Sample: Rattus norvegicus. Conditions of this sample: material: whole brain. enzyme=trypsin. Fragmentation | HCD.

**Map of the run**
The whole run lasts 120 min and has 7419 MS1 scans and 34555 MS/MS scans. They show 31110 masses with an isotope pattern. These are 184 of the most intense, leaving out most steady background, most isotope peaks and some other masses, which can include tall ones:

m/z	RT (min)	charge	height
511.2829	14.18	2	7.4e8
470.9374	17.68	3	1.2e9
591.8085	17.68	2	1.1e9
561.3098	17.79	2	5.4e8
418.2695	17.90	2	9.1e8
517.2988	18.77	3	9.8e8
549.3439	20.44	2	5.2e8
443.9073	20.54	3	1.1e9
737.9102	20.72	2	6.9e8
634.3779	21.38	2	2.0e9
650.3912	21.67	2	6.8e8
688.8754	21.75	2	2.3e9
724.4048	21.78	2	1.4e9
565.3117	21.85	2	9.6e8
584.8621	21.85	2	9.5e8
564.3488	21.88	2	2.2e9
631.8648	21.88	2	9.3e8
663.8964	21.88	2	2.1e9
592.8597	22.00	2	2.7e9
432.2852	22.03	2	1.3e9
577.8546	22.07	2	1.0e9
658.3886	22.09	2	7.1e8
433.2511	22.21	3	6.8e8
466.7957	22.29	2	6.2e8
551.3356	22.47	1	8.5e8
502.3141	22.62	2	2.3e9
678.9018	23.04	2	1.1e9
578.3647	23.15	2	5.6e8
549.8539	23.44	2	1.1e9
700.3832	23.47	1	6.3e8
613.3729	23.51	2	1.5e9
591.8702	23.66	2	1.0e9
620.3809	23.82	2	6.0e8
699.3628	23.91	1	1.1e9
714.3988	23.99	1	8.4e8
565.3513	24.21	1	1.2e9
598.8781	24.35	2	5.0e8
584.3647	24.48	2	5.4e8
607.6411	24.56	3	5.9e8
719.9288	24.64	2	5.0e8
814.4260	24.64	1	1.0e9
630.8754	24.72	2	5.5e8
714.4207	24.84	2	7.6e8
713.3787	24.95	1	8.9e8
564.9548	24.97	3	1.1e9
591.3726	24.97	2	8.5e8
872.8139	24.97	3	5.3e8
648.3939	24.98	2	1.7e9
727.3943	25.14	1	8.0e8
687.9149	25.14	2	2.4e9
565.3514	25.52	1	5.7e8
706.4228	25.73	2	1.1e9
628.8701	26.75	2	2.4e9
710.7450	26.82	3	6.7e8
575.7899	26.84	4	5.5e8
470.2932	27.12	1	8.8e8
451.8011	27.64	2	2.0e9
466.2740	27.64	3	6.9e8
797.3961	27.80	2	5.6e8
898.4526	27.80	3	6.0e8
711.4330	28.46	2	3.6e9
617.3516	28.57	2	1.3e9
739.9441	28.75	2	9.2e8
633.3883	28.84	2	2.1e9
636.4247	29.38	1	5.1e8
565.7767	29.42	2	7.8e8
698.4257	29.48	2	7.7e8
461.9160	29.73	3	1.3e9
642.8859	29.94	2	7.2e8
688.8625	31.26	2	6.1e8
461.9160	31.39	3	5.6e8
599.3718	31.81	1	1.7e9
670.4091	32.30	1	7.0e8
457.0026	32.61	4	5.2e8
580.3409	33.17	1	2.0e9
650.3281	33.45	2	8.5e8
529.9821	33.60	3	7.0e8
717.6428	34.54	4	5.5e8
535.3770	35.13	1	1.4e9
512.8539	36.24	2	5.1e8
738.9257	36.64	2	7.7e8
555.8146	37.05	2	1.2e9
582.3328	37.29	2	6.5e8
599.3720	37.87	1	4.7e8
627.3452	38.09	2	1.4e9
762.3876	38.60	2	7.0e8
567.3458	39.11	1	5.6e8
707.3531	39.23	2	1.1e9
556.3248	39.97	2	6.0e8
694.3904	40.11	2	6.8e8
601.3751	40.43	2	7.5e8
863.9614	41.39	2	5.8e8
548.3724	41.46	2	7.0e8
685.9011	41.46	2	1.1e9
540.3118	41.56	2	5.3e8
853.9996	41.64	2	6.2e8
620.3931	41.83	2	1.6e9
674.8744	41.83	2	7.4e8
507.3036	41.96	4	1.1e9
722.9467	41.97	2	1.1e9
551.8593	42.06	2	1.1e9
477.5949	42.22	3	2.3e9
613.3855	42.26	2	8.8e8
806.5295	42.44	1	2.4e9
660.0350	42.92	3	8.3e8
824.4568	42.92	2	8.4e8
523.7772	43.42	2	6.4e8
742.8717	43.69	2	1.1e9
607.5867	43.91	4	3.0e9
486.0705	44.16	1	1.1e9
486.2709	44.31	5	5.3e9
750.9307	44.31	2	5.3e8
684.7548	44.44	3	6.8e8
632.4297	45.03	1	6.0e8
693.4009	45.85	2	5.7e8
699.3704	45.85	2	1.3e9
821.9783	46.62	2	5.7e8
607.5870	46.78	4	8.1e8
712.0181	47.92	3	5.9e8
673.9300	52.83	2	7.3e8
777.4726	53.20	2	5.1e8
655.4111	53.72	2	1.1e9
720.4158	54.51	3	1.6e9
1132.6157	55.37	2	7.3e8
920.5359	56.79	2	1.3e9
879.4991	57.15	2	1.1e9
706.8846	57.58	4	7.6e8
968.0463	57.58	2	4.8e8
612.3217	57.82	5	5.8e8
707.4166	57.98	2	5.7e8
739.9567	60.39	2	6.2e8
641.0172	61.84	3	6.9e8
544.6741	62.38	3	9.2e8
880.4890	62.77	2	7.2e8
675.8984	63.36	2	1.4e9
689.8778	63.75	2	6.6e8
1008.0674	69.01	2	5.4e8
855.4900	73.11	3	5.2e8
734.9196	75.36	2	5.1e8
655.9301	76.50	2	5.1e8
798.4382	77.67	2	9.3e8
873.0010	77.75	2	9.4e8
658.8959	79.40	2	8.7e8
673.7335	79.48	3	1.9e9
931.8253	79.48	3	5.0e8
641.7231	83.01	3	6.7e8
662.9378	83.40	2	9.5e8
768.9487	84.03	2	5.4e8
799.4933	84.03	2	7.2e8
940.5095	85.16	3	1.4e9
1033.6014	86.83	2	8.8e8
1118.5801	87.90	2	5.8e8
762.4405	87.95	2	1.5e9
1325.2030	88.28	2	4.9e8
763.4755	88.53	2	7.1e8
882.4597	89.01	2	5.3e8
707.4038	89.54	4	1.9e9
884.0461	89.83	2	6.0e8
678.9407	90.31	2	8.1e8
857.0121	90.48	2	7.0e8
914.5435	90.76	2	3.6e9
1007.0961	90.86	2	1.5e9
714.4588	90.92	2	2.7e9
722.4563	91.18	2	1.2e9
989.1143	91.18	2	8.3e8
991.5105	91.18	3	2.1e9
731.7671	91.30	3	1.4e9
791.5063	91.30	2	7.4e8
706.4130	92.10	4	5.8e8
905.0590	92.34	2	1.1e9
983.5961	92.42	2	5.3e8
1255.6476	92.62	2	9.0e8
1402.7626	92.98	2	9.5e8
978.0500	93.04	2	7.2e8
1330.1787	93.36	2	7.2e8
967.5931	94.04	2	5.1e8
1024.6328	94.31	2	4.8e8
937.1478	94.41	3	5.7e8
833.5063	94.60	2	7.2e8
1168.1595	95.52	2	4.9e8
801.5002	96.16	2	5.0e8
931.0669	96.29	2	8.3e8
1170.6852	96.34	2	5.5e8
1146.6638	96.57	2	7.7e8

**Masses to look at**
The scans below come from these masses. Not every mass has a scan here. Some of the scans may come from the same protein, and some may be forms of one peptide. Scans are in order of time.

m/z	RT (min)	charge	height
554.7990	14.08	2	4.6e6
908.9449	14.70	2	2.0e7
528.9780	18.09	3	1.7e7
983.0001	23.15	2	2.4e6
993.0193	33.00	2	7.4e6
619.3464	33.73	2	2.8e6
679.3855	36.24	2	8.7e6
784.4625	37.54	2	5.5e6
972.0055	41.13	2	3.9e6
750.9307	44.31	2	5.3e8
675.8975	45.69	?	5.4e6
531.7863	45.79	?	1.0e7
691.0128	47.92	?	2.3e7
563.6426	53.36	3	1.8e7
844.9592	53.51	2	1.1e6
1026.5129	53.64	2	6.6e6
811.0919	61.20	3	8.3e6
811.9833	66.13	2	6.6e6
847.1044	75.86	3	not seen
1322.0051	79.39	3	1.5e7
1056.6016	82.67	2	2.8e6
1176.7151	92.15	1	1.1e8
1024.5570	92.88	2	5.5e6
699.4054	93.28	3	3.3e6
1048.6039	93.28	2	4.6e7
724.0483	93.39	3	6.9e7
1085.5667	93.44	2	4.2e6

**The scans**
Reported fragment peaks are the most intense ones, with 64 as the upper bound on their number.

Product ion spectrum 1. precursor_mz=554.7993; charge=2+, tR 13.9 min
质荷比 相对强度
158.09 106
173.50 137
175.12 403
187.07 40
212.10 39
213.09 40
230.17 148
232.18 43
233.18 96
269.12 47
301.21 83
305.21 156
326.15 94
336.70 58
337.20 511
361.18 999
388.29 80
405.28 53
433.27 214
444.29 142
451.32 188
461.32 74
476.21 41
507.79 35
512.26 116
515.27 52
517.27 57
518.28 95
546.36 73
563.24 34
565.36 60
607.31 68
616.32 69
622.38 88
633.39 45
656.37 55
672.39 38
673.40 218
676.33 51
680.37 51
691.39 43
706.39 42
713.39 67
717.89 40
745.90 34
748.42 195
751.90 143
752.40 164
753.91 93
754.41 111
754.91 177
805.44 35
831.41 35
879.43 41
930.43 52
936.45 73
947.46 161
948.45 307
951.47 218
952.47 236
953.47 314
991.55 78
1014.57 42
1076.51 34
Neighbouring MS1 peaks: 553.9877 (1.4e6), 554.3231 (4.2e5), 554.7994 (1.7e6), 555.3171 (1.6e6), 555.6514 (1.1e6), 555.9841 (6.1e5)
Ions assigned:
* 158.09 = y1-NH3
* 175.12 = y1
* 305.21 = intact tag
* 361.18 = y3
* 405.28 = a1
* 433.27 = b1
* 476.21 = y4
* 546.36 = b2
* 563.24 = y5
* 633.39 = b3
* 676.33 = y6
* 748.42 = b4
* 805.44 = b5
Peptide call: (tmtpro)-QISDGER
Reliability: firm, 98%
Protein: BAG cochaperone 2 (Bag2, A0ABK0LSR0)

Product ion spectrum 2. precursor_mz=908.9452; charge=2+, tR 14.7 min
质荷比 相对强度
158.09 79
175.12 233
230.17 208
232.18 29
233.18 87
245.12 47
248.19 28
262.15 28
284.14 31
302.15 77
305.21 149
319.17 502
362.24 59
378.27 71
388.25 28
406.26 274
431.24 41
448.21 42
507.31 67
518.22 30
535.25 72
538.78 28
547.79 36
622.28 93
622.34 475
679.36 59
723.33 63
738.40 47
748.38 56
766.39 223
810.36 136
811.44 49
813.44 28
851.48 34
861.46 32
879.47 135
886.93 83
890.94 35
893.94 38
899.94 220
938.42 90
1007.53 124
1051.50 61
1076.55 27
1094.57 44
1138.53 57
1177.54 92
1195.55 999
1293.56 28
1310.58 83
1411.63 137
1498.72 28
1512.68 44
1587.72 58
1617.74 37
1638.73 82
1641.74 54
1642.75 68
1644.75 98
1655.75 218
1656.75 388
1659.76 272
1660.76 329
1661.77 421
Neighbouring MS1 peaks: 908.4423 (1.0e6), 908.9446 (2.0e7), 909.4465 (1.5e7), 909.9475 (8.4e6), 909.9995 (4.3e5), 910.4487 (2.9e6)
Ions assigned:
* 158.09 = y1-NH3
* 175.12 = y1
* 245.12 = y2-NH3
* 262.15 = y2
* 302.15 = y3-NH3
* 305.21 = intact tag
* 319.17 = y3
* 378.27 = a1
* 406.26 = b1
* 448.21 = y4
* 507.31 = b2
* 518.22 = y5-NH3
* 535.25 = y5
* 622.28 = y6
* 622.34 = b3
* 679.36 = b4
* 723.33 = y7
* 738.40 = a5
* 748.38 = b5-H2O
* 766.39 = b5
* 810.36 = y8
* 851.48 = a6
* 861.46 = b6-H2O
* 879.47 = b6
* 899.94 = prec-H2O++
* 938.42 = y9
* 1007.53 = b7
* 1051.50 = y10
* 1076.55 = b8-H2O
* 1094.57 = b8
* 1138.53 = y11
* 1177.54 = y12-H2O
* 1195.55 = y12
* 1293.56 = y13-NH3
* 1310.58 = y13
* 1411.63 = y14
* 1498.72 = b12
Peptide call: (tmtpro)-TTDGSLQSTSSEGSR
Reliability: firm, 99%
Protein: Fragile X messenger ribonucleoprotein 1 (Fmr1, Q80WE1)

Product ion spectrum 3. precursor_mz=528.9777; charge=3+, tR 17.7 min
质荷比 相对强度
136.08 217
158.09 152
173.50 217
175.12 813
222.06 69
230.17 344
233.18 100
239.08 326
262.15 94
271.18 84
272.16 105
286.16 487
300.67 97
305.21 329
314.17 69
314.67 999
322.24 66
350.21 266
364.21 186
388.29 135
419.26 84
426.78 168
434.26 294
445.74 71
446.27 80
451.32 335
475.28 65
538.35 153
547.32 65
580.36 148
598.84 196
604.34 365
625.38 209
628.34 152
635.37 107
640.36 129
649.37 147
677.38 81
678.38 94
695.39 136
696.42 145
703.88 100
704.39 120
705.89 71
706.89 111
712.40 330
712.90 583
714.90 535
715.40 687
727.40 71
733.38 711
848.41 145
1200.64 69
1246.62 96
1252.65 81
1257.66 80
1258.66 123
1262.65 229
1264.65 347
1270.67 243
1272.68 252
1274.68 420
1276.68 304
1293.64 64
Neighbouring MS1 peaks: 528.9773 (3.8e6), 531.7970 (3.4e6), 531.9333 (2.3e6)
Ions assigned:
* 158.09 = y1-NH3
* 175.12 = y1
* 271.18 = y2-NH3
* 305.21 = intact tag
* 426.78 = b2++
* 446.27 = y4
* 547.32 = y5
* 598.84 = b6++
* 604.34 = y6
* 640.36 = b7-H2O++
* 649.37 = b7++
* 733.38 = y7
* 848.41 = y8
Peptide call: (tmtpro)-K(tmtpro)DEGTGTLR
Reliability: firm, 99%
Protein: Talin 1 (Tln1, G3V852)

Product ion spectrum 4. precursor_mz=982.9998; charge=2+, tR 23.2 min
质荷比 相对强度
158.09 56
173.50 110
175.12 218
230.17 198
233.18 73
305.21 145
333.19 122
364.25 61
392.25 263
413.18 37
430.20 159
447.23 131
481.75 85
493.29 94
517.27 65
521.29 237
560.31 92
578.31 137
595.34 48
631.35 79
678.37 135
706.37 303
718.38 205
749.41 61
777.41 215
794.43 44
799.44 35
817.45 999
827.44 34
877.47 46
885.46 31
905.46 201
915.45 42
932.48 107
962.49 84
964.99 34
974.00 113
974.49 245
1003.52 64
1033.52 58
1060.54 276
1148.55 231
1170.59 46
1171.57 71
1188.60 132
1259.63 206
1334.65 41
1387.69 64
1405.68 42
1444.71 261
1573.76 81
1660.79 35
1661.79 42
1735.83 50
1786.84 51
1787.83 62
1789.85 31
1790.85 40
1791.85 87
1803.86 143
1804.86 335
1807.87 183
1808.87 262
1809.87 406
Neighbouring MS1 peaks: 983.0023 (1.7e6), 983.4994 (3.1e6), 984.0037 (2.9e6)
Ions assigned:
* 158.09 = y1-NH3
* 175.12 = y1
* 305.21 = intact tag
* 333.19 = y3
* 364.25 = a1
* 392.25 = b1
* 430.20 = y4-NH3
* 447.23 = y4
* 493.29 = a2
* 521.29 = b2
* 560.31 = y5
* 578.31 = b3
* 631.35 = y6
* 678.37 = a4
* 706.37 = b4
* 718.38 = y7
* 749.41 = a5
* 777.41 = b5
* 799.44 = y8-H2O
* 817.45 = y8
* 877.47 = a6
* 905.46 = b6
* 915.45 = y9-NH3
* 932.48 = y9
* 962.49 = b7
* 974.00 = prec-H2O++
* 974.49 = prec-NH3++
* 1003.52 = y10
* 1033.52 = b8
* 1060.54 = y11
* 1148.55 = b9
* 1170.59 = y12-H2O
* 1171.57 = y12-NH3
* 1188.60 = y12
* 1259.63 = y13
* 1334.65 = b11
* 1387.69 = y14
* 1405.68 = b12
* 1444.71 = y15
* 1573.76 = y16
Peptide call: (tmtpro)-SEGQAQGADVSAINGTR
Reliability: firm, 99%
Protein: Coiled-coil domain-containing protein 141 (Ccdc141, D3ZEY0)

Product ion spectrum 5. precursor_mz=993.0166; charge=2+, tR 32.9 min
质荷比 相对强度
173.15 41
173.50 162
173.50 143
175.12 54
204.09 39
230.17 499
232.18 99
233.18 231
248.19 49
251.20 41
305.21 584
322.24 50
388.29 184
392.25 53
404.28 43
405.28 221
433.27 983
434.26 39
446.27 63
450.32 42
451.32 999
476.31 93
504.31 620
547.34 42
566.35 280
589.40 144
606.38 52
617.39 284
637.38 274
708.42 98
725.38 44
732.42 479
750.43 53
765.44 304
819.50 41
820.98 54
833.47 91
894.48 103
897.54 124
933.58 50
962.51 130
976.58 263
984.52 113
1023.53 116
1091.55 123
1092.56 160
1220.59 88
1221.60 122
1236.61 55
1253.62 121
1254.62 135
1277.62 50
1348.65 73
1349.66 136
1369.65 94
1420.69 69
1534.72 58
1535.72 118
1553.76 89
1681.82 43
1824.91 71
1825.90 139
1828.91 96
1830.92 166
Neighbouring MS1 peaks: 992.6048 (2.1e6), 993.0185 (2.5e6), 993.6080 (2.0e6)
Ions assigned:
* 305.21 = intact tag
* 405.28 = a1
* 433.27 = b1
* 451.32 = y1
* 476.31 = a2
* 504.31 = b2
* 566.35 = y2
* 589.40 = a3
* 617.39 = b3
* 637.38 = y3
* 708.42 = y4
* 732.42 = b4
* 765.44 = y5
* 833.47 = b5
* 894.48 = y6
* 962.51 = b6
* 1023.53 = y7
* 1091.55 = b7
* 1092.56 = b7 13C
* 1220.59 = b8
* 1221.60 = b8 13C
* 1253.62 = y9
* 1254.62 = y9 13C
* 1277.62 = b9
* 1348.65 = b10
* 1534.72 = b12
Peptide call: (tmtpro)-QALDTEEEGAADK(tmtpro)
Reliability: firm, 99%
Protein: Reticulophagy regulator 2 (Retreg2, Q3MHU5)

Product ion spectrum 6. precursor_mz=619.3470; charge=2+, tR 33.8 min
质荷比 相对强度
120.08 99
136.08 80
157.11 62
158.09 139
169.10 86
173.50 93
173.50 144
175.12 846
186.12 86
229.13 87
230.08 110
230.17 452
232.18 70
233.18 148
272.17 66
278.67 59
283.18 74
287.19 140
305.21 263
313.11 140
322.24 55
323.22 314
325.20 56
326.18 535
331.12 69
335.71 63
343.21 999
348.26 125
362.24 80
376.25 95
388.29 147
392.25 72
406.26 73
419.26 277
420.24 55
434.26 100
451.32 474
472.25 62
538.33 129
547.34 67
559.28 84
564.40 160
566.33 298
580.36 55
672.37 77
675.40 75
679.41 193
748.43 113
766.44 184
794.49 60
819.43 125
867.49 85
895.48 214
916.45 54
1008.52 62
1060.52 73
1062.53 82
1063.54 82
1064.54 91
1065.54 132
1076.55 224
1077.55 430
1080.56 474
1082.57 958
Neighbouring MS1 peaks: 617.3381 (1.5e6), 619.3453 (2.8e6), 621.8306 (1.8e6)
Ions assigned:
* 120.08 = imm. F
* 157.11 = y1-H2O
* 158.09 = y1-NH3
* 175.12 = y1
* 229.13 = y2-NH3
* 305.21 = intact tag
* 325.20 = y3-H2O
* 326.18 = y3-NH3
* 343.21 = y3
* 419.26 = b1
* 472.25 = y4
* 538.33 = a2
* 559.28 = y5
* 566.33 = b2
* 672.37 = y6
* 679.41 = b3
* 748.43 = b4-H2O
* 766.44 = b4
* 819.43 = y7
* 867.49 = a5
* 895.48 = b5
Peptide call: (tmtpro)-NFISEPAR
Reliability: firm, 99%
Protein: F-BAR and double SH3 domains protein 2 (Fchsd2, A0A0G2K219)

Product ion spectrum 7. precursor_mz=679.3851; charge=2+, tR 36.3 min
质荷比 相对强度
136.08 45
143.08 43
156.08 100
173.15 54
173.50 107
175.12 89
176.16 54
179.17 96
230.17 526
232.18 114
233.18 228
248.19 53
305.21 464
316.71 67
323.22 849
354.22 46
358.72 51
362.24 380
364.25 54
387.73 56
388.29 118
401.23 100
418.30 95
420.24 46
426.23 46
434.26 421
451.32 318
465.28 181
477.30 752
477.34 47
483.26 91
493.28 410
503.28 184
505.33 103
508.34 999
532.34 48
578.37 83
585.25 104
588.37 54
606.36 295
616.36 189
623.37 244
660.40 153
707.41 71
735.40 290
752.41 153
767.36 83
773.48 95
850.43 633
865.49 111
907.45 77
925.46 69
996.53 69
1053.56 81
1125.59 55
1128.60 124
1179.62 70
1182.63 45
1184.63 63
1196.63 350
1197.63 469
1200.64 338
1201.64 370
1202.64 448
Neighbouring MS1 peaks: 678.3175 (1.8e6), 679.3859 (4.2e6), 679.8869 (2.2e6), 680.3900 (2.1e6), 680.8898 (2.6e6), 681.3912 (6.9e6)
Ions assigned:
* 305.21 = intact tag
* 362.24 = b1
* 451.32 = y1
* 508.34 = y2
* 578.37 = a3
* 606.36 = b3
* 623.37 = y3
* 707.41 = a4
* 735.40 = b4
* 752.41 = y4
* 850.43 = b5
* 907.45 = b6
* 996.53 = y6
Peptide call: (tmtpro)-GIMEDGK(tmtpro)
Reliability: tentative, 50%
Next best: (tmtpro)-GIEMDGK(tmtpro) (speculative, 25%)

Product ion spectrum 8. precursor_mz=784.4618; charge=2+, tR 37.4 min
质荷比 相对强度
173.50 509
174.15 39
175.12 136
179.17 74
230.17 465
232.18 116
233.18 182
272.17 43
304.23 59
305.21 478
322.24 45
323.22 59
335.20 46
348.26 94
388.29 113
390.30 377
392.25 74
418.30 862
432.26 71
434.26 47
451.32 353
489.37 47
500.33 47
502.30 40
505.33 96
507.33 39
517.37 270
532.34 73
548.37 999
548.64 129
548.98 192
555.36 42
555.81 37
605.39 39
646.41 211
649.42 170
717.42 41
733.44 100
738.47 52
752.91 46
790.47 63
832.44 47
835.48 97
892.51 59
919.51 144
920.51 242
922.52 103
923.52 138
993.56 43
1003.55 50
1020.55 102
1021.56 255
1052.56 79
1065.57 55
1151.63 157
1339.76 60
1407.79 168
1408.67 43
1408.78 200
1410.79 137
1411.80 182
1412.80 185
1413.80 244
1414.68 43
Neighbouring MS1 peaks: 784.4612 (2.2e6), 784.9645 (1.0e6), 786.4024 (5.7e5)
Ions assigned:
* 305.21 = intact tag
* 390.30 = a1
* 418.30 = b1
* 451.32 = y1
* 489.37 = a2
* 517.37 = b2
* 548.37 = y2
* 646.41 = b3
* 649.42 = y3
* 733.44 = b4
* 790.47 = b5
* 835.48 = y5
* 919.51 = b6
* 922.52 = y6
* 1020.55 = b7
Peptide call: (tmtpro)-LVESGETPK(tmtpro)
Reliability: firm, 99%
Protein: Extracellular leucine-rich repeat and fibronectin type III domain containing 1 (Elfn1, D3ZZ44)

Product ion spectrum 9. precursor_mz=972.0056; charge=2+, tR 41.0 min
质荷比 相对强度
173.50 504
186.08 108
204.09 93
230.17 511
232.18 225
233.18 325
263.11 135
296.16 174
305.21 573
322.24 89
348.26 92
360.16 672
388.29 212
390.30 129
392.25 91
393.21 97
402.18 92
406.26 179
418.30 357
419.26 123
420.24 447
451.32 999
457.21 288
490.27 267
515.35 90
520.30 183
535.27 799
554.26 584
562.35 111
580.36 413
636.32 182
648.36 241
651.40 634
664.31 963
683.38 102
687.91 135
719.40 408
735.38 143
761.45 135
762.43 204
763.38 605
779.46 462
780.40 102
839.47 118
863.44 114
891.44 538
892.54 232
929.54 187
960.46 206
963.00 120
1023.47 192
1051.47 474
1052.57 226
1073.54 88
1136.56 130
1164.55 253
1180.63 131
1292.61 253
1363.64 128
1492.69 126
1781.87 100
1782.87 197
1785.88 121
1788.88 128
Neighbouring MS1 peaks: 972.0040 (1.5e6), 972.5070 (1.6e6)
Ions assigned:
* 305.21 = intact tag
* 392.25 = a1
* 402.18 = internal-QC(cam)I
* 420.24 = b1
* 451.32 = y1
* 535.27 = b2
* 562.35 = y2-H2O
* 580.36 = y2
* 636.32 = a3
* 651.40 = y3
* 664.31 = b3
* 735.38 = a4
* 761.45 = y4-H2O
* 762.43 = y4-NH3
* 763.38 = b4
* 779.46 = y4
* 863.44 = a5
* 891.44 = b5
* 892.54 = y5
* 963.00 = prec-H2O++
* 1023.47 = a6
* 1051.47 = b6
* 1052.57 = y6
* 1136.56 = a7
* 1164.55 = b7
* 1180.63 = y7
* 1292.61 = b8
* 1363.64 = b9
* 1492.69 = b10
Peptide call: (tmtpro)-DDEVQC(cam)IQAEK(tmtpro)
Reliability: firm, 99%
Protein: RNA helicase (Rig1, A0A8I6GKW7)

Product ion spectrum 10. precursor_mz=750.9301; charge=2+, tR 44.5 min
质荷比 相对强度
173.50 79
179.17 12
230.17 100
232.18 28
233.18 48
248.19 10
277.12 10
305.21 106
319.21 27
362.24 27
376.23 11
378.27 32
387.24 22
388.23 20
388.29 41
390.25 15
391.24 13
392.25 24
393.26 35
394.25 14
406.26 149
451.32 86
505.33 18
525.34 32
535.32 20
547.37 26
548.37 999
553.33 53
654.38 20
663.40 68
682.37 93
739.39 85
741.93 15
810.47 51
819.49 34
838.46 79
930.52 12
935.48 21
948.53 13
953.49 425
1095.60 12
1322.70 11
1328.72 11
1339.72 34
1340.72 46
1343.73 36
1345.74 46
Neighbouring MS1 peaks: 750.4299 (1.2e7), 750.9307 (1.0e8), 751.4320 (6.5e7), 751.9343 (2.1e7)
Ions assigned:
* 277.12 = internal-FE
* 305.21 = intact tag
* 378.27 = a1
* 406.26 = b1
* 451.32 = y1
* 525.34 = a2
* 535.32 = b2-H2O
* 548.37 = y2
* 553.33 = b2
* 654.38 = a3
* 663.40 = y3
* 682.37 = b3
* 739.39 = b4
* 741.93 = prec-H2O++
* 810.47 = a5
* 819.49 = y5
* 838.46 = b5
* 930.52 = y6-H2O
* 935.48 = b6-H2O
* 948.53 = y6
* 953.49 = b6
* 1095.60 = y7
Peptide call: (tmtpro)-TFEGVDPK(tmtpro)
Reliability: firm, 99%
Protein: Rab GDP dissociation inhibitor beta (Gdi2, P50399)

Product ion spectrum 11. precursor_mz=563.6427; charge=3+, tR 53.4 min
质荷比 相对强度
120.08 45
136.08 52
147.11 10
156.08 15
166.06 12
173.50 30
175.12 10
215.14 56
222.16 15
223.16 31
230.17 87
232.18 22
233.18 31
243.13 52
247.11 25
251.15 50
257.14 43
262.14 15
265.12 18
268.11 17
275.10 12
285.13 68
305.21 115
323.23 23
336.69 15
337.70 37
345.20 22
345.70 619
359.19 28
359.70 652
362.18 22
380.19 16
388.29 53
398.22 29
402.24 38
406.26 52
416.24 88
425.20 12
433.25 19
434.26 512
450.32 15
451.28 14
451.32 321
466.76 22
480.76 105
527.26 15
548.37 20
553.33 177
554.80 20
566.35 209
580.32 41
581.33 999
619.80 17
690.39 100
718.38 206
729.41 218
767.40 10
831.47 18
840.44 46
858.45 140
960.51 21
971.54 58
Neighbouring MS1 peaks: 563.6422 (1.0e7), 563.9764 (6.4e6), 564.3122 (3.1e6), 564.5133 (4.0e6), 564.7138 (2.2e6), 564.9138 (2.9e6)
Ions assigned:
* 120.08 = imm. F
* 136.08 = imm. Y
* 215.14 = internal-LE-CO
* 223.16 = internal-HL-CO
* 243.13 = internal-LE
* 251.15 = internal-HL
* 257.14 = internal-FH-CO
* 285.13 = internal-FH
* 305.21 = intact tag
* 359.70 = b3++
* 362.18 = internal-HLE-H2O
* 380.19 = internal-HLE
* 398.22 = internal-FHL
* 406.26 = a1
* 416.24 = b4++
* 434.26 = b1
* 451.32 = y1
* 480.76 = b5++
* 527.26 = internal-FHLE
* 553.33 = a2
* 554.80 = y6++
* 566.35 = y2
* 581.33 = b2
* 619.80 = b7++
* 690.39 = a3
* 718.38 = b3
* 729.41 = y3
* 831.47 = b4
* 840.44 = y4-H2O
* 858.45 = y4
* 960.51 = b5
* 971.54 = y5
Peptide call: (tmtpro)-EFHLEYDK(tmtpro)
Reliability: firm, 99%
Protein: CCR4-NOT transcription complex, subunit 2 (Cnot2, A0A8I5Y9U2)

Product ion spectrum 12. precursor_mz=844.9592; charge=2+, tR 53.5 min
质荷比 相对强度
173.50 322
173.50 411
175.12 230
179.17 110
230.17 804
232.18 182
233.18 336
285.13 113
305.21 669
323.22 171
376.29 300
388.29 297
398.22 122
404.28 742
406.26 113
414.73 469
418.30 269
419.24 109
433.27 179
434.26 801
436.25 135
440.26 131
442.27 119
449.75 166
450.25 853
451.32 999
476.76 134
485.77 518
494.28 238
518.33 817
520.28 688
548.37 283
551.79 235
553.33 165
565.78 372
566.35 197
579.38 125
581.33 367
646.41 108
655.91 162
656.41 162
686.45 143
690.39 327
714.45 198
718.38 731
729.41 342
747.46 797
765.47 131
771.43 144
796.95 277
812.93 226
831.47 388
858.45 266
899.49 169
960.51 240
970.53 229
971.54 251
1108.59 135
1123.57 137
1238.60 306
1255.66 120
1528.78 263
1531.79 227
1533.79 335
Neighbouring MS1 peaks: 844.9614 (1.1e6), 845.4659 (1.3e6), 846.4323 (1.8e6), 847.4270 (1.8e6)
Same neutral mass as scan 11, in a different charge state and at about the same time. The peaks in common include that scan's b3, b4, b5, y1, y2, y3, y4 and y5.
Ions assigned:
* 305.21 = intact tag
* 398.22 = internal-FHL
* 406.26 = a1
* 434.26 = b1
* 451.32 = y1
* 553.33 = a2
* 566.35 = y2
* 581.33 = b2
* 690.39 = a3
* 718.38 = b3
* 729.41 = y3
* 831.47 = b4
* 858.45 = y4
* 960.51 = b5
* 971.54 = y5
* 1108.59 = y6
* 1123.57 = b6
* 1238.60 = b7
* 1255.66 = y7
Peptide call: (tmtpro)-EFHLEYDK(tmtpro)
Reliability: firm, 99%
Protein: CCR4-NOT transcription complex, subunit 2 (Cnot2, A0A8I5Y9U2)

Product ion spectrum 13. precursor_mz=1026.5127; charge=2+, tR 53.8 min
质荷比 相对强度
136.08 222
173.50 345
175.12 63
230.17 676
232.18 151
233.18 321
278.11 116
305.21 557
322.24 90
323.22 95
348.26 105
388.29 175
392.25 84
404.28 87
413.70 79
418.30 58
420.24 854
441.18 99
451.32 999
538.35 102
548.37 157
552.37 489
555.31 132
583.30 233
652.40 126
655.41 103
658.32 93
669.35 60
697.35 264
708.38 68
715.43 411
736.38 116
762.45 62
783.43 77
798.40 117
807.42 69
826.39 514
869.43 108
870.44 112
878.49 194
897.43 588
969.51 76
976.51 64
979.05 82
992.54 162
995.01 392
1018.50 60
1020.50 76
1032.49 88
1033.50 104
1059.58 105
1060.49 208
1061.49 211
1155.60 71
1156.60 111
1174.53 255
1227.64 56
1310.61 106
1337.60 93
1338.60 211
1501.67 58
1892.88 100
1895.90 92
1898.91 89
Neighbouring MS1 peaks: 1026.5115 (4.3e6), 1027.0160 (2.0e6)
Ions assigned:
* 136.08 = imm. Y
* 278.11 = internal-YN
* 305.21 = intact tag
* 392.25 = a1
* 420.24 = b1
* 441.18 = internal-YNY
* 451.32 = y1
* 552.37 = y2
* 555.31 = a2
* 583.30 = b2
* 669.35 = a3
* 697.35 = b3
* 715.43 = y3
* 798.40 = a4
* 826.39 = b4
* 869.43 = a5
* 870.44 = a5 13C
* 878.49 = y4
* 897.43 = b5
* 992.54 = y5
* 1032.49 = a6
* 1033.50 = a6 13C
* 1060.49 = b6
* 1061.49 = b6 13C
* 1155.60 = y6
* 1174.53 = b7
* 1337.60 = b8
Peptide call: (tmtpro)-DYNEAYNYYTK(tmtpro)
Reliability: firm, 99%
Protein: DnaJ homolog subfamily C member 7 (Dnajc7, A0A0G2K435)

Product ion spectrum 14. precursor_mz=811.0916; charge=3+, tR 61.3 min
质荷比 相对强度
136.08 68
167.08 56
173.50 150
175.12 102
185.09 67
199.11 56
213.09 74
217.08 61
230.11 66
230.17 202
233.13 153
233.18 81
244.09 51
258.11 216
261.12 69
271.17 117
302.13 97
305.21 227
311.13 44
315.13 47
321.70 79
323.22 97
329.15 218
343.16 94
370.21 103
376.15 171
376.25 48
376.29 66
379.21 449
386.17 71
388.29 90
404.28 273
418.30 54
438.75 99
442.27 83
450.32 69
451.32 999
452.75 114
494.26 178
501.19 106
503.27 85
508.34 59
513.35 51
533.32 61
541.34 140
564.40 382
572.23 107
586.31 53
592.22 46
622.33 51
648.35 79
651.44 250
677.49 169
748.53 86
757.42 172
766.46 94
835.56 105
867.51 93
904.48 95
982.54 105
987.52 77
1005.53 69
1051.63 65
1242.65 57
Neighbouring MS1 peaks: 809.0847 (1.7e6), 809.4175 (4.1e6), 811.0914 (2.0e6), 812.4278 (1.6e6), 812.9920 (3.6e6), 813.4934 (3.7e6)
Ions assigned:
* 136.08 = imm. Y
* 167.08 = internal-PS-H2O
* 185.09 = internal-PS
* 199.11 = internal-TP
* 217.08 = internal-TD
* 233.13 = internal-PY-CO
* 261.12 = internal-PY
* 271.17 = b2++
* 305.21 = intact tag
* 321.70 = b3++
* 370.21 = b4-H2O++
* 376.15 = internal-PYD
* 376.29 = a1
* 379.21 = b4++
* 404.28 = b1
* 451.32 = y1
* 452.75 = b5++
* 494.26 = b6-H2O++
* 503.27 = b6++
* 513.35 = a2
* 541.34 = b2
* 564.40 = y2
* 586.31 = b8-H2O++
* 592.22 = internal-PYDTD
* 651.44 = y3
* 757.42 = b4
* 766.46 = y4
* 867.51 = y5
* 904.48 = b5
* 982.54 = y6
* 987.52 = b6-H2O
* 1005.53 = b6
* 1242.65 = y8
Peptide call: (tmtpro)-VHTDFTPSPYDTDSLK(tmtpro)
Reliability: firm, 99%
Protein: SAM and SH3 domain containing 1 (Sash1, A0A8I6GLI1)

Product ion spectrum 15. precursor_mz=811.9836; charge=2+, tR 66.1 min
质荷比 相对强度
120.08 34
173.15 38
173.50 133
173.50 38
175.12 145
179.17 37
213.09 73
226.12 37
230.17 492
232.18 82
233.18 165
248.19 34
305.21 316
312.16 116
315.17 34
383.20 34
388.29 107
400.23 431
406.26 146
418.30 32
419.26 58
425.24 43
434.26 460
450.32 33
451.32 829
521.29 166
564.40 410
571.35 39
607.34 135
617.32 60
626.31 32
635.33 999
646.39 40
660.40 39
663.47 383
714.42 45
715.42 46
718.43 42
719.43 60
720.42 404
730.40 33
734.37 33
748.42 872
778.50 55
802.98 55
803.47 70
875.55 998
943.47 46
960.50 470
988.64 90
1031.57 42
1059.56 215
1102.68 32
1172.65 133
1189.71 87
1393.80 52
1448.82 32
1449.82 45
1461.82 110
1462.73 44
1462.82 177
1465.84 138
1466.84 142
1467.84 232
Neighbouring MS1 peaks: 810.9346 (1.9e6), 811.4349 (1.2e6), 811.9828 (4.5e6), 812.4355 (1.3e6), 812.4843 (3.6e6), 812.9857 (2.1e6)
Ions assigned:
* 213.09 = internal-PD
* 305.21 = intact tag
* 312.16 = internal-PDV
* 315.17 = internal-SNL
* 406.26 = a1
* 425.24 = internal-LPDV
* 434.26 = b1
* 451.32 = y1
* 521.29 = b2
* 564.40 = y2
* 607.34 = a3
* 617.32 = b3-H2O
* 635.33 = b3
* 663.47 = y3
* 720.42 = a4
* 730.40 = b4-H2O
* 748.42 = b4
* 778.50 = y4
* 802.98 = prec-H2O++
* 803.47 = prec-NH3++
* 875.55 = y5
* 943.47 = b6-NH3
* 960.50 = b6
* 988.64 = y6
* 1031.57 = a7
* 1059.56 = b7
* 1102.68 = y7
* 1172.65 = b8
* 1189.71 = y8
Peptide call: (tmtpro)-ESNLPDVLK(tmtpro)
Reliability: firm, 99%
Protein: Prolyl 3-hydroxylase OGFOD1 (Ogfod1, A0ABK0M6J4)

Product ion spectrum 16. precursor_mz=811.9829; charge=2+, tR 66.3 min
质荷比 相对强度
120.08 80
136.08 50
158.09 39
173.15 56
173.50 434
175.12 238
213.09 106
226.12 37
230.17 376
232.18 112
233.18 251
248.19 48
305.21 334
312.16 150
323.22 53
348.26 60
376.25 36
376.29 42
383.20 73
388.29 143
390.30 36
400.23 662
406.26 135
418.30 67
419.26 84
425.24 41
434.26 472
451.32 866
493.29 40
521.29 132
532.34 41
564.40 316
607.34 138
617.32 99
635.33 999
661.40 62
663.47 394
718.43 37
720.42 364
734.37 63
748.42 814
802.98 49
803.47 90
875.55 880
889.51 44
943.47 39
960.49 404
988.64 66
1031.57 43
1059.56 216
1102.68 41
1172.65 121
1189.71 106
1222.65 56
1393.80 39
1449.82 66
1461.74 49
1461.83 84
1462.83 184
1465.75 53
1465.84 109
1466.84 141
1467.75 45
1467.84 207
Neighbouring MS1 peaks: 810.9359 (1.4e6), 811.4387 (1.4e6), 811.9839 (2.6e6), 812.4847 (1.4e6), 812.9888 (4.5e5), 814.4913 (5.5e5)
Same precursor as scan 15 and at about the same time. Shared peaks include scan 15's b8, y1, y2, y3, y5, y6, y7 and y8.
Ions assigned:
* 213.09 = internal-PD
* 305.21 = intact tag
* 312.16 = internal-PDV
* 406.26 = a1
* 425.24 = internal-LPDV
* 434.26 = b1
* 451.32 = y1
* 493.29 = a2
* 521.29 = b2
* 564.40 = y2
* 607.34 = a3
* 617.32 = b3-H2O
* 635.33 = b3
* 663.47 = y3
* 720.42 = a4
* 748.42 = b4
* 802.98 = prec-H2O++
* 803.47 = prec-NH3++
* 875.55 = y5
* 943.47 = b6-NH3
* 960.49 = b6
* 988.64 = y6
* 1031.57 = a7
* 1059.56 = b7
* 1102.68 = y7
* 1172.65 = b8
* 1189.71 = y8
Peptide call: (tmtpro)-ESNLPDVLK(tmtpro)
Reliability: firm, 99%
Protein: Prolyl 3-hydroxylase OGFOD1 (Ogfod1, A0ABK0M6J4)

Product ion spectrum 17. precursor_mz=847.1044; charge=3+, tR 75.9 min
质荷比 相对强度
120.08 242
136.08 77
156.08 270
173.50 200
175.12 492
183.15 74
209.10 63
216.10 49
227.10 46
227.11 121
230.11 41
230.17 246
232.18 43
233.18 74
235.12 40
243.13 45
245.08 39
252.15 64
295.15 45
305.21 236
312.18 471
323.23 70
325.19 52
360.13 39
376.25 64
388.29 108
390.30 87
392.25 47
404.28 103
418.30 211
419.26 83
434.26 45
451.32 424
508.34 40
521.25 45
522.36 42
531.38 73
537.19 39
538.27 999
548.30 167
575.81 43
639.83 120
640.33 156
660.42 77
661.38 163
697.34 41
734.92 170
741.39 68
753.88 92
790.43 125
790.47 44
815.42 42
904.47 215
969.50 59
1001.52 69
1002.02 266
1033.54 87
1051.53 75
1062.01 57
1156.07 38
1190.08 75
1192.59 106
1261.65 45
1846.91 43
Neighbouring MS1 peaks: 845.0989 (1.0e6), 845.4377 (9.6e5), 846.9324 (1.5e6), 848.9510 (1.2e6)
Ions assigned:
* 175.12 = y1
* 295.15 = y2-NH3
* 305.21 = intact tag
* 312.18 = y2
* 390.30 = a1
* 418.30 = b1
* 521.25 = y4-NH3
* 531.38 = b2
* 538.27 = y4
* 639.83 = y10++
* 640.33 = y10++ 13C
* 660.42 = b3
* 697.34 = y11++
* 753.88 = y12++
* 904.47 = y7-H2O
* 1001.52 = b14++
* 1033.54 = b6
* 1261.65 = b8
Peptide call: (tmtpro)-LLEEEDLDELNIRDPEHR
Reliability: firm, 99%
Protein: SAM and SH3 domain containing 1 (Sash1, A0A8I6GLI1)

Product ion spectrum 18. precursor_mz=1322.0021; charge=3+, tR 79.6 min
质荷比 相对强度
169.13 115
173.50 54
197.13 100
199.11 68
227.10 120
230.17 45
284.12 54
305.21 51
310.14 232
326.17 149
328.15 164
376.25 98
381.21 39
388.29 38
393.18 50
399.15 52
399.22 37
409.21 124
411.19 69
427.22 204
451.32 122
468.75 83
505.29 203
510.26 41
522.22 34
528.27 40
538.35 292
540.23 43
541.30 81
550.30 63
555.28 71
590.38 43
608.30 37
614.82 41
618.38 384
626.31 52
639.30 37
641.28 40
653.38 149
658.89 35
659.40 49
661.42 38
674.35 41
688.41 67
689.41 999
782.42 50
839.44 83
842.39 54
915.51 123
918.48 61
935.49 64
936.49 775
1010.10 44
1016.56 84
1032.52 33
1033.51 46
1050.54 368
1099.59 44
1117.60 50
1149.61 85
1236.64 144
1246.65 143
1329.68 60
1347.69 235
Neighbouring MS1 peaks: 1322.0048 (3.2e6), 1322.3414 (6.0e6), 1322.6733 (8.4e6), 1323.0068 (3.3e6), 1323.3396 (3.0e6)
Ions assigned:
* 169.13 = internal-PV-CO
* 197.13 = internal-PV
* 199.11 = internal-TP
* 227.10 = internal-PE
* 284.12 = internal-PGE
* 305.21 = intact tag
* 310.14 = internal-PET-H2O
* 326.17 = internal-PVE
* 328.15 = internal-PET
* 376.25 = b1
* 399.15 = internal-PGED
* 427.22 = internal-ETPV
* 451.32 = y1
* 468.75 = y6++
* 505.29 = b2
* 538.35 = y2
* 555.28 = internal-PETVQ
* 590.38 = a3
* 618.38 = b3
* 626.31 = internal-PETVQA
* 653.38 = y3
* 661.42 = a4
* 689.41 = b4
* 782.42 = y4
* 839.44 = y5
* 915.51 = b6
* 918.48 = y6-H2O
* 936.49 = y6
* 1016.56 = b7
* 1032.52 = y7-H2O
* 1033.51 = y7-NH3
* 1050.54 = y7
* 1099.59 = b8-H2O
* 1117.60 = b8
* 1149.61 = y8
* 1236.64 = y9
* 1246.65 = b9
* 1329.68 = b10-H2O
* 1347.69 = b10
Peptide call: (tmtpro)-AELAPETTETPVETPETVQATDLSVNPGEDSK(tmtpro)
Reliability: firm, 99%
Protein: Proline-rich transmembrane protein 2 (Prrt2, D3ZFB6)

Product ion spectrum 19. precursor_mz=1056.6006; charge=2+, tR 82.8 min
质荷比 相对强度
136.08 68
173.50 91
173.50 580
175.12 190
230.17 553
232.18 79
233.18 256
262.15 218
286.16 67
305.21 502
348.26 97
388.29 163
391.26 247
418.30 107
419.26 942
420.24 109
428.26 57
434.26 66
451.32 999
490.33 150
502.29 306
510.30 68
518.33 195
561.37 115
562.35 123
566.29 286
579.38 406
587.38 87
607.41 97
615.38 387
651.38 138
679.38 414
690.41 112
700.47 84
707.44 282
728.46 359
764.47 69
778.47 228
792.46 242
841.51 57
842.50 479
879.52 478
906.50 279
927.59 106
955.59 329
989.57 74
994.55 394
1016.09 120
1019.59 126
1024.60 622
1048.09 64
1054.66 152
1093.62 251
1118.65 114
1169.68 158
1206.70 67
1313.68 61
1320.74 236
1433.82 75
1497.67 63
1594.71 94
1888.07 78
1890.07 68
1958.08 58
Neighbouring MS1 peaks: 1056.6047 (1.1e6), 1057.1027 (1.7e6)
Ions assigned:
* 305.21 = intact tag
* 391.26 = a1
* 419.26 = b1
* 451.32 = y1
* 502.29 = b2-CH4SO
* 561.37 = y2-H2O
* 562.35 = y2-NH3
* 566.29 = b2
* 579.38 = y2
* 615.38 = b3-CH4SO
* 651.38 = a3
* 679.38 = b3
* 690.41 = y3-NH3
* 707.44 = y3
* 728.46 = b4-CH4SO
* 764.47 = a4
* 778.47 = y4
* 792.46 = b4
* 842.50 = b5-CH4SO
* 879.52 = y5
* 906.50 = b5
* 955.59 = b6-CH4SO
* 994.55 = y6
* 1019.59 = b6
* 1024.60 = prec-CH4SO++
* 1048.09 = prec-NH3++
* 1054.66 = b7-CH4SO
* 1093.62 = y7
* 1118.65 = b7
* 1169.68 = b8-CH4SO
* 1206.70 = y8
* 1320.74 = y9
* 1433.82 = y10
Peptide call: (tmtpro)-NM(ox)LINIVDTAQQK(tmtpro)
Reliability: firm, 99%
Protein: SH3 and multiple ankyrin repeat domains protein 2 (Shank2, Q9QX74)

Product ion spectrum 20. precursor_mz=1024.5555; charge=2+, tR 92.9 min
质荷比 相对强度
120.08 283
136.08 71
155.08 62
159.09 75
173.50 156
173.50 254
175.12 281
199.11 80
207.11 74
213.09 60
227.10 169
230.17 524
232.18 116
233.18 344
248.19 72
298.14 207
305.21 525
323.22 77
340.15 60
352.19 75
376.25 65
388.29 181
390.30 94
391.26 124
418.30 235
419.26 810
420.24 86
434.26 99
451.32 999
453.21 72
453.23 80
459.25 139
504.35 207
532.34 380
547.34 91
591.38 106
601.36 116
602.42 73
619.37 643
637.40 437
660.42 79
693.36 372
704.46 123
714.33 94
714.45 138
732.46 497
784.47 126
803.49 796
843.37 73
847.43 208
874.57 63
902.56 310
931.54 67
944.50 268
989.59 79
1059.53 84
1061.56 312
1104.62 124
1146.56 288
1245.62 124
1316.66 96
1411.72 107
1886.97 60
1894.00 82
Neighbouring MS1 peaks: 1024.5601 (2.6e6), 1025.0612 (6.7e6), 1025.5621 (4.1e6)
Ions assigned:
* 120.08 = imm. F
* 159.09 = imm. W
* 305.21 = intact tag
* 391.26 = a1
* 419.26 = b1
* 451.32 = y1
* 504.35 = a2
* 532.34 = b2
* 591.38 = a3
* 601.36 = b3-H2O
* 619.37 = b3
* 637.40 = y2
* 704.46 = a4
* 714.45 = b4-H2O
* 732.46 = b4
* 784.47 = y3
* 803.49 = b5
* 874.57 = a6
* 902.56 = b6
* 944.50 = y4
* 989.59 = b7
* 1059.53 = y5
* 1104.62 = b8
* 1146.56 = y6
* 1245.62 = y7
* 1316.66 = y8
* 1411.72 = b10
Peptide call: (tmtpro)-NLSLAVSDC(cam)FWK(tmtpro)
Reliability: firm, 99%
Protein: Dynamin-like GTPase OPA1, mitochondrial (Opa1, Q2TA68)

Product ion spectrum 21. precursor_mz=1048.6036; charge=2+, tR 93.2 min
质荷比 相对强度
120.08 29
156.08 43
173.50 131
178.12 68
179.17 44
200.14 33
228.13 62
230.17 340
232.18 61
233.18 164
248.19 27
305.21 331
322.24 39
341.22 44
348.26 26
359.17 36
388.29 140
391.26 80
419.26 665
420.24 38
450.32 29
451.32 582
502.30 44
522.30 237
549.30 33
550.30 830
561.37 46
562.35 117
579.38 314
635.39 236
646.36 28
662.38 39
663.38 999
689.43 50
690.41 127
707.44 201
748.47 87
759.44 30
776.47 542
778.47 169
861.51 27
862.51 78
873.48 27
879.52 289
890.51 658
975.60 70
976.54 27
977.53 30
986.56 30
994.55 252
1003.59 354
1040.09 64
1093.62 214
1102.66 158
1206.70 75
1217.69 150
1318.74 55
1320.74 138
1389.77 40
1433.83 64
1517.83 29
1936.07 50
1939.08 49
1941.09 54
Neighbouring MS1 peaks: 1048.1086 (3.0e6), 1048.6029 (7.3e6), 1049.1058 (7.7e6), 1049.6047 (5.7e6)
Compared with scan 19, the neutral mass is about 15.99 Da lighter. The peaks in common include that scan's y3, y4, y5, y6, y7, y8, y9 and y10. Shifted by that mass: scan 19's b2 to 550.30, b3 to 663.38, b4 to 776.47, b5 to 890.51, b6 to 1003.59.
Ions assigned:
* 200.14 = internal-IN-CO
* 228.13 = internal-IN
* 305.21 = intact tag
* 341.22 = internal-LIN
* 391.26 = a1
* 419.26 = b1
* 451.32 = y1
* 522.30 = a2
* 550.30 = b2
* 561.37 = y2-H2O
* 562.35 = y2-NH3
* 579.38 = y2
* 635.39 = a3
* 646.36 = b3-NH3
* 663.38 = b3
* 689.43 = y3-H2O
* 690.41 = y3-NH3
* 707.44 = y3
* 748.47 = a4
* 759.44 = b4-NH3
* 776.47 = b4
* 778.47 = y4
* 861.51 = y5-H2O
* 862.51 = a5
* 873.48 = b5-NH3
* 879.52 = y5
* 890.51 = b5
* 975.60 = a6
* 976.54 = y6-H2O
* 977.53 = y6-NH3
* 986.56 = b6-NH3
* 994.55 = y6
* 1003.59 = b6
* 1040.09 = prec-NH3++
* 1093.62 = y7
* 1102.66 = b7
* 1206.70 = y8
* 1217.69 = b8
* 1318.74 = b9
* 1320.74 = y9
* 1389.77 = b10
* 1433.83 = y10
* 1517.83 = b11
Peptide call: (tmtpro)-NMLINIVDTAQQK(tmtpro)
Reliability: firm, 99%
Protein: SH3 and multiple ankyrin repeat domains protein 2 (Shank2, Q9QX74)

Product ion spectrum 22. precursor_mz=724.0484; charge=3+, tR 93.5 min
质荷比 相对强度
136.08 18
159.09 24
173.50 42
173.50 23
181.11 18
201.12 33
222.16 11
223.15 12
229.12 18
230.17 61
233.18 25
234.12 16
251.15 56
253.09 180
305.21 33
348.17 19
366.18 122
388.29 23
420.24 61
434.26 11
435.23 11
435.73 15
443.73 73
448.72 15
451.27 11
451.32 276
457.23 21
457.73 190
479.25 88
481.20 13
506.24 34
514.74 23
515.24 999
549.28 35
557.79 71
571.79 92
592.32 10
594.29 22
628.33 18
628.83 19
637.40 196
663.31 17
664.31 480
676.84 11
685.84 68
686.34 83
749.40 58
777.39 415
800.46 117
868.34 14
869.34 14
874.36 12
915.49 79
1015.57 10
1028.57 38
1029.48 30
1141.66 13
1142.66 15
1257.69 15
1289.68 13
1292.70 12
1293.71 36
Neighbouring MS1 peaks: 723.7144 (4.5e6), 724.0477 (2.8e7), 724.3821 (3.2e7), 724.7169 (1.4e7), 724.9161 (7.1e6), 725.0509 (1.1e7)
Ions assigned:
* 136.08 = imm. Y
* 159.09 = imm. W
* 201.12 = internal-DL-CO
* 223.15 = internal-LH-CO
* 229.12 = internal-DL
* 251.15 = internal-LH
* 253.09 = internal-HD
* 305.21 = intact tag
* 366.18 = internal-DLH
* 420.24 = b1
* 448.72 = b5-H2O++
* 451.32 = y1
* 457.23 = internal-DILD
* 457.73 = b5++
* 481.20 = internal-DLHD
* 506.24 = b6-H2O++
* 515.24 = b6++
* 549.28 = b2
* 571.79 = b7++
* 628.33 = b8++
* 628.83 = b8++ 13C
* 637.40 = y2
* 664.31 = b3
* 676.84 = b9-H2O++
* 685.84 = b9++
* 686.34 = b9++ 13C
* 749.40 = a4
* 777.39 = b4
* 800.46 = y3
* 915.49 = y4
* 1028.57 = y5
* 1029.48 = b6
* 1141.66 = y6
* 1142.66 = y6 13C
Peptide call: (tmtpro)-DEDLHDILDYWK(tmtpro)
Reliability: firm, 99%
Protein: Extracellular leucine-rich repeat and fibronectin type III domain containing 1 (Elfn1, D3ZZ44)

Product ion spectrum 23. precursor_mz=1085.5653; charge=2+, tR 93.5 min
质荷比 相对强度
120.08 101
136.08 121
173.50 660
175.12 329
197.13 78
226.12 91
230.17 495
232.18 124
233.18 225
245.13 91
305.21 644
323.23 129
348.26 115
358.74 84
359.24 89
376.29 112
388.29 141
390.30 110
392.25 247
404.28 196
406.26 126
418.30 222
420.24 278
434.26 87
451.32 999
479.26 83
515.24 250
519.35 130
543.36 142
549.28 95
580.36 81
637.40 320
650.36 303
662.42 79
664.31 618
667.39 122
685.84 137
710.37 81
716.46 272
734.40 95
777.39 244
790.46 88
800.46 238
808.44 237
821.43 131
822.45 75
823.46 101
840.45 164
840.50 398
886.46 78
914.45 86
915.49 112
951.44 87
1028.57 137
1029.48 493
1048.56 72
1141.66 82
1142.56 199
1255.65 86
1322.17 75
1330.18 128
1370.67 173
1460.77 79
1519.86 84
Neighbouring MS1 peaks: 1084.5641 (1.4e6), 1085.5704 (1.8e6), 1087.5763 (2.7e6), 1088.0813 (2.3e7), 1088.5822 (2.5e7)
The same neutral mass as scan 22, in a different charge state and at about the same time. Recurring here: that scan's b6++, b9++, y1, y2, y3, y4, y5 and y6.
Ions assigned:
* 136.08 = imm. Y
* 305.21 = intact tag
* 392.25 = a1
* 420.24 = b1
* 451.32 = y1
* 479.26 = internal-LHDI
* 515.24 = b6++
* 549.28 = b2
* 637.40 = y2
* 664.31 = b3
* 685.84 = b9++
* 777.39 = b4
* 800.46 = y3
* 886.46 = a5
* 914.45 = b5
* 915.49 = y4
* 1028.57 = y5
* 1029.48 = b6
* 1141.66 = y6
* 1142.56 = b7
* 1255.65 = b8
* 1370.67 = b9
Peptide call: (tmtpro)-DEDLHDILDYWK(tmtpro)
Reliability: firm, 99%
Protein: Extracellular leucine-rich repeat and fibronectin type III domain containing 1 (Elfn1, D3ZZ44)

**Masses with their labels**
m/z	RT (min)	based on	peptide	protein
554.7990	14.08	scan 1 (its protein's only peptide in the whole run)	(tmtpro)-QISDGER	Bag2 (rests on one peptide)
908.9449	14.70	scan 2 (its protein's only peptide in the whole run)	(tmtpro)-TTDGSLQSTSSEGSR	Fmr1 (rests on one peptide)
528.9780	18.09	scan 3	(tmtpro)-K(tmtpro)DEGTGTLR	Tln1
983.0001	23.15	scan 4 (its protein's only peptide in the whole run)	(tmtpro)-SEGQAQGADVSAINGTR	Ccdc141 (rests on one peptide)
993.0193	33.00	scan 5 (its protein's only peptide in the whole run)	(tmtpro)-QALDTEEEGAADK(tmtpro)	Retreg2 (rests on one peptide)
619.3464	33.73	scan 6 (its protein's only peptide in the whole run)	(tmtpro)-NFISEPAR	Fchsd2 (rests on one peptide)
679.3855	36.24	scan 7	(tmtpro)-GIMEDGK(tmtpro) (only a guess)	-
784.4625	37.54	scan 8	(tmtpro)-LVESGETPK(tmtpro)	Elfn1
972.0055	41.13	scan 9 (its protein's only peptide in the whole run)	(tmtpro)-DDEVQC(cam)IQAEK(tmtpro)	Rig1 (rests on one peptide)
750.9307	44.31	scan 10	(tmtpro)-TFEGVDPK(tmtpro)	Gdi2
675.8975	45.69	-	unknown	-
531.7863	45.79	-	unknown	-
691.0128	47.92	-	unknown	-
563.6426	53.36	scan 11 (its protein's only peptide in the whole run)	(tmtpro)-EFHLEYDK(tmtpro)	Cnot2 (rests on one peptide)
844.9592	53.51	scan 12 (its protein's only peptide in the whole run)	(tmtpro)-EFHLEYDK(tmtpro)	Cnot2 (rests on one peptide)
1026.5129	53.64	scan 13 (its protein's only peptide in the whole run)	(tmtpro)-DYNEAYNYYTK(tmtpro)	Dnajc7 (rests on one peptide)
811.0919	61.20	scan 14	(tmtpro)-VHTDFTPSPYDTDSLK(tmtpro)	Sash1
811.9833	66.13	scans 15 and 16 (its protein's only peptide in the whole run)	(tmtpro)-ESNLPDVLK(tmtpro)	Ogfod1 (rests on one peptide)
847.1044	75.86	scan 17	(tmtpro)-LLEEEDLDELNIRDPEHR	Sash1
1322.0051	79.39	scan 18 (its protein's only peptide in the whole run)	(tmtpro)-AELAPETTETPVETPETVQATDLSVNPGEDSK(tmtpro)	Prrt2 (rests on one peptide)
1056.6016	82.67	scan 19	(tmtpro)-NM(ox)LINIVDTAQQK(tmtpro)	Shank2
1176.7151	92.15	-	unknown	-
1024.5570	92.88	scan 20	(tmtpro)-NLSLAVSDC(cam)FWK(tmtpro)	Opa1
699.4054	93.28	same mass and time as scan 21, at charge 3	(tmtpro)-NMLINIVDTAQQK(tmtpro)	Shank2
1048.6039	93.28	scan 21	(tmtpro)-NMLINIVDTAQQK(tmtpro)	Shank2
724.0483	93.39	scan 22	(tmtpro)-DEDLHDILDYWK(tmtpro)	Elfn1
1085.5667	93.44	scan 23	(tmtpro)-DEDLHDILDYWK(tmtpro)	Elfn1

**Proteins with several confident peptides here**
- Scans 8, 22 and 23: 2 peptides of Extracellular leucine-rich repeat and fibronectin type III domain containing 1 (Elfn1, D3ZZ44). These scans cover residues 511-519 and 810-821 of its 829 residues.
- Scans 14 and 17: 2 peptides of SAM and SH3 domain containing 1 (Sash1, A0A8I6GLI1). These scans cover residues 720-735 and 826-843 of its 1397 residues.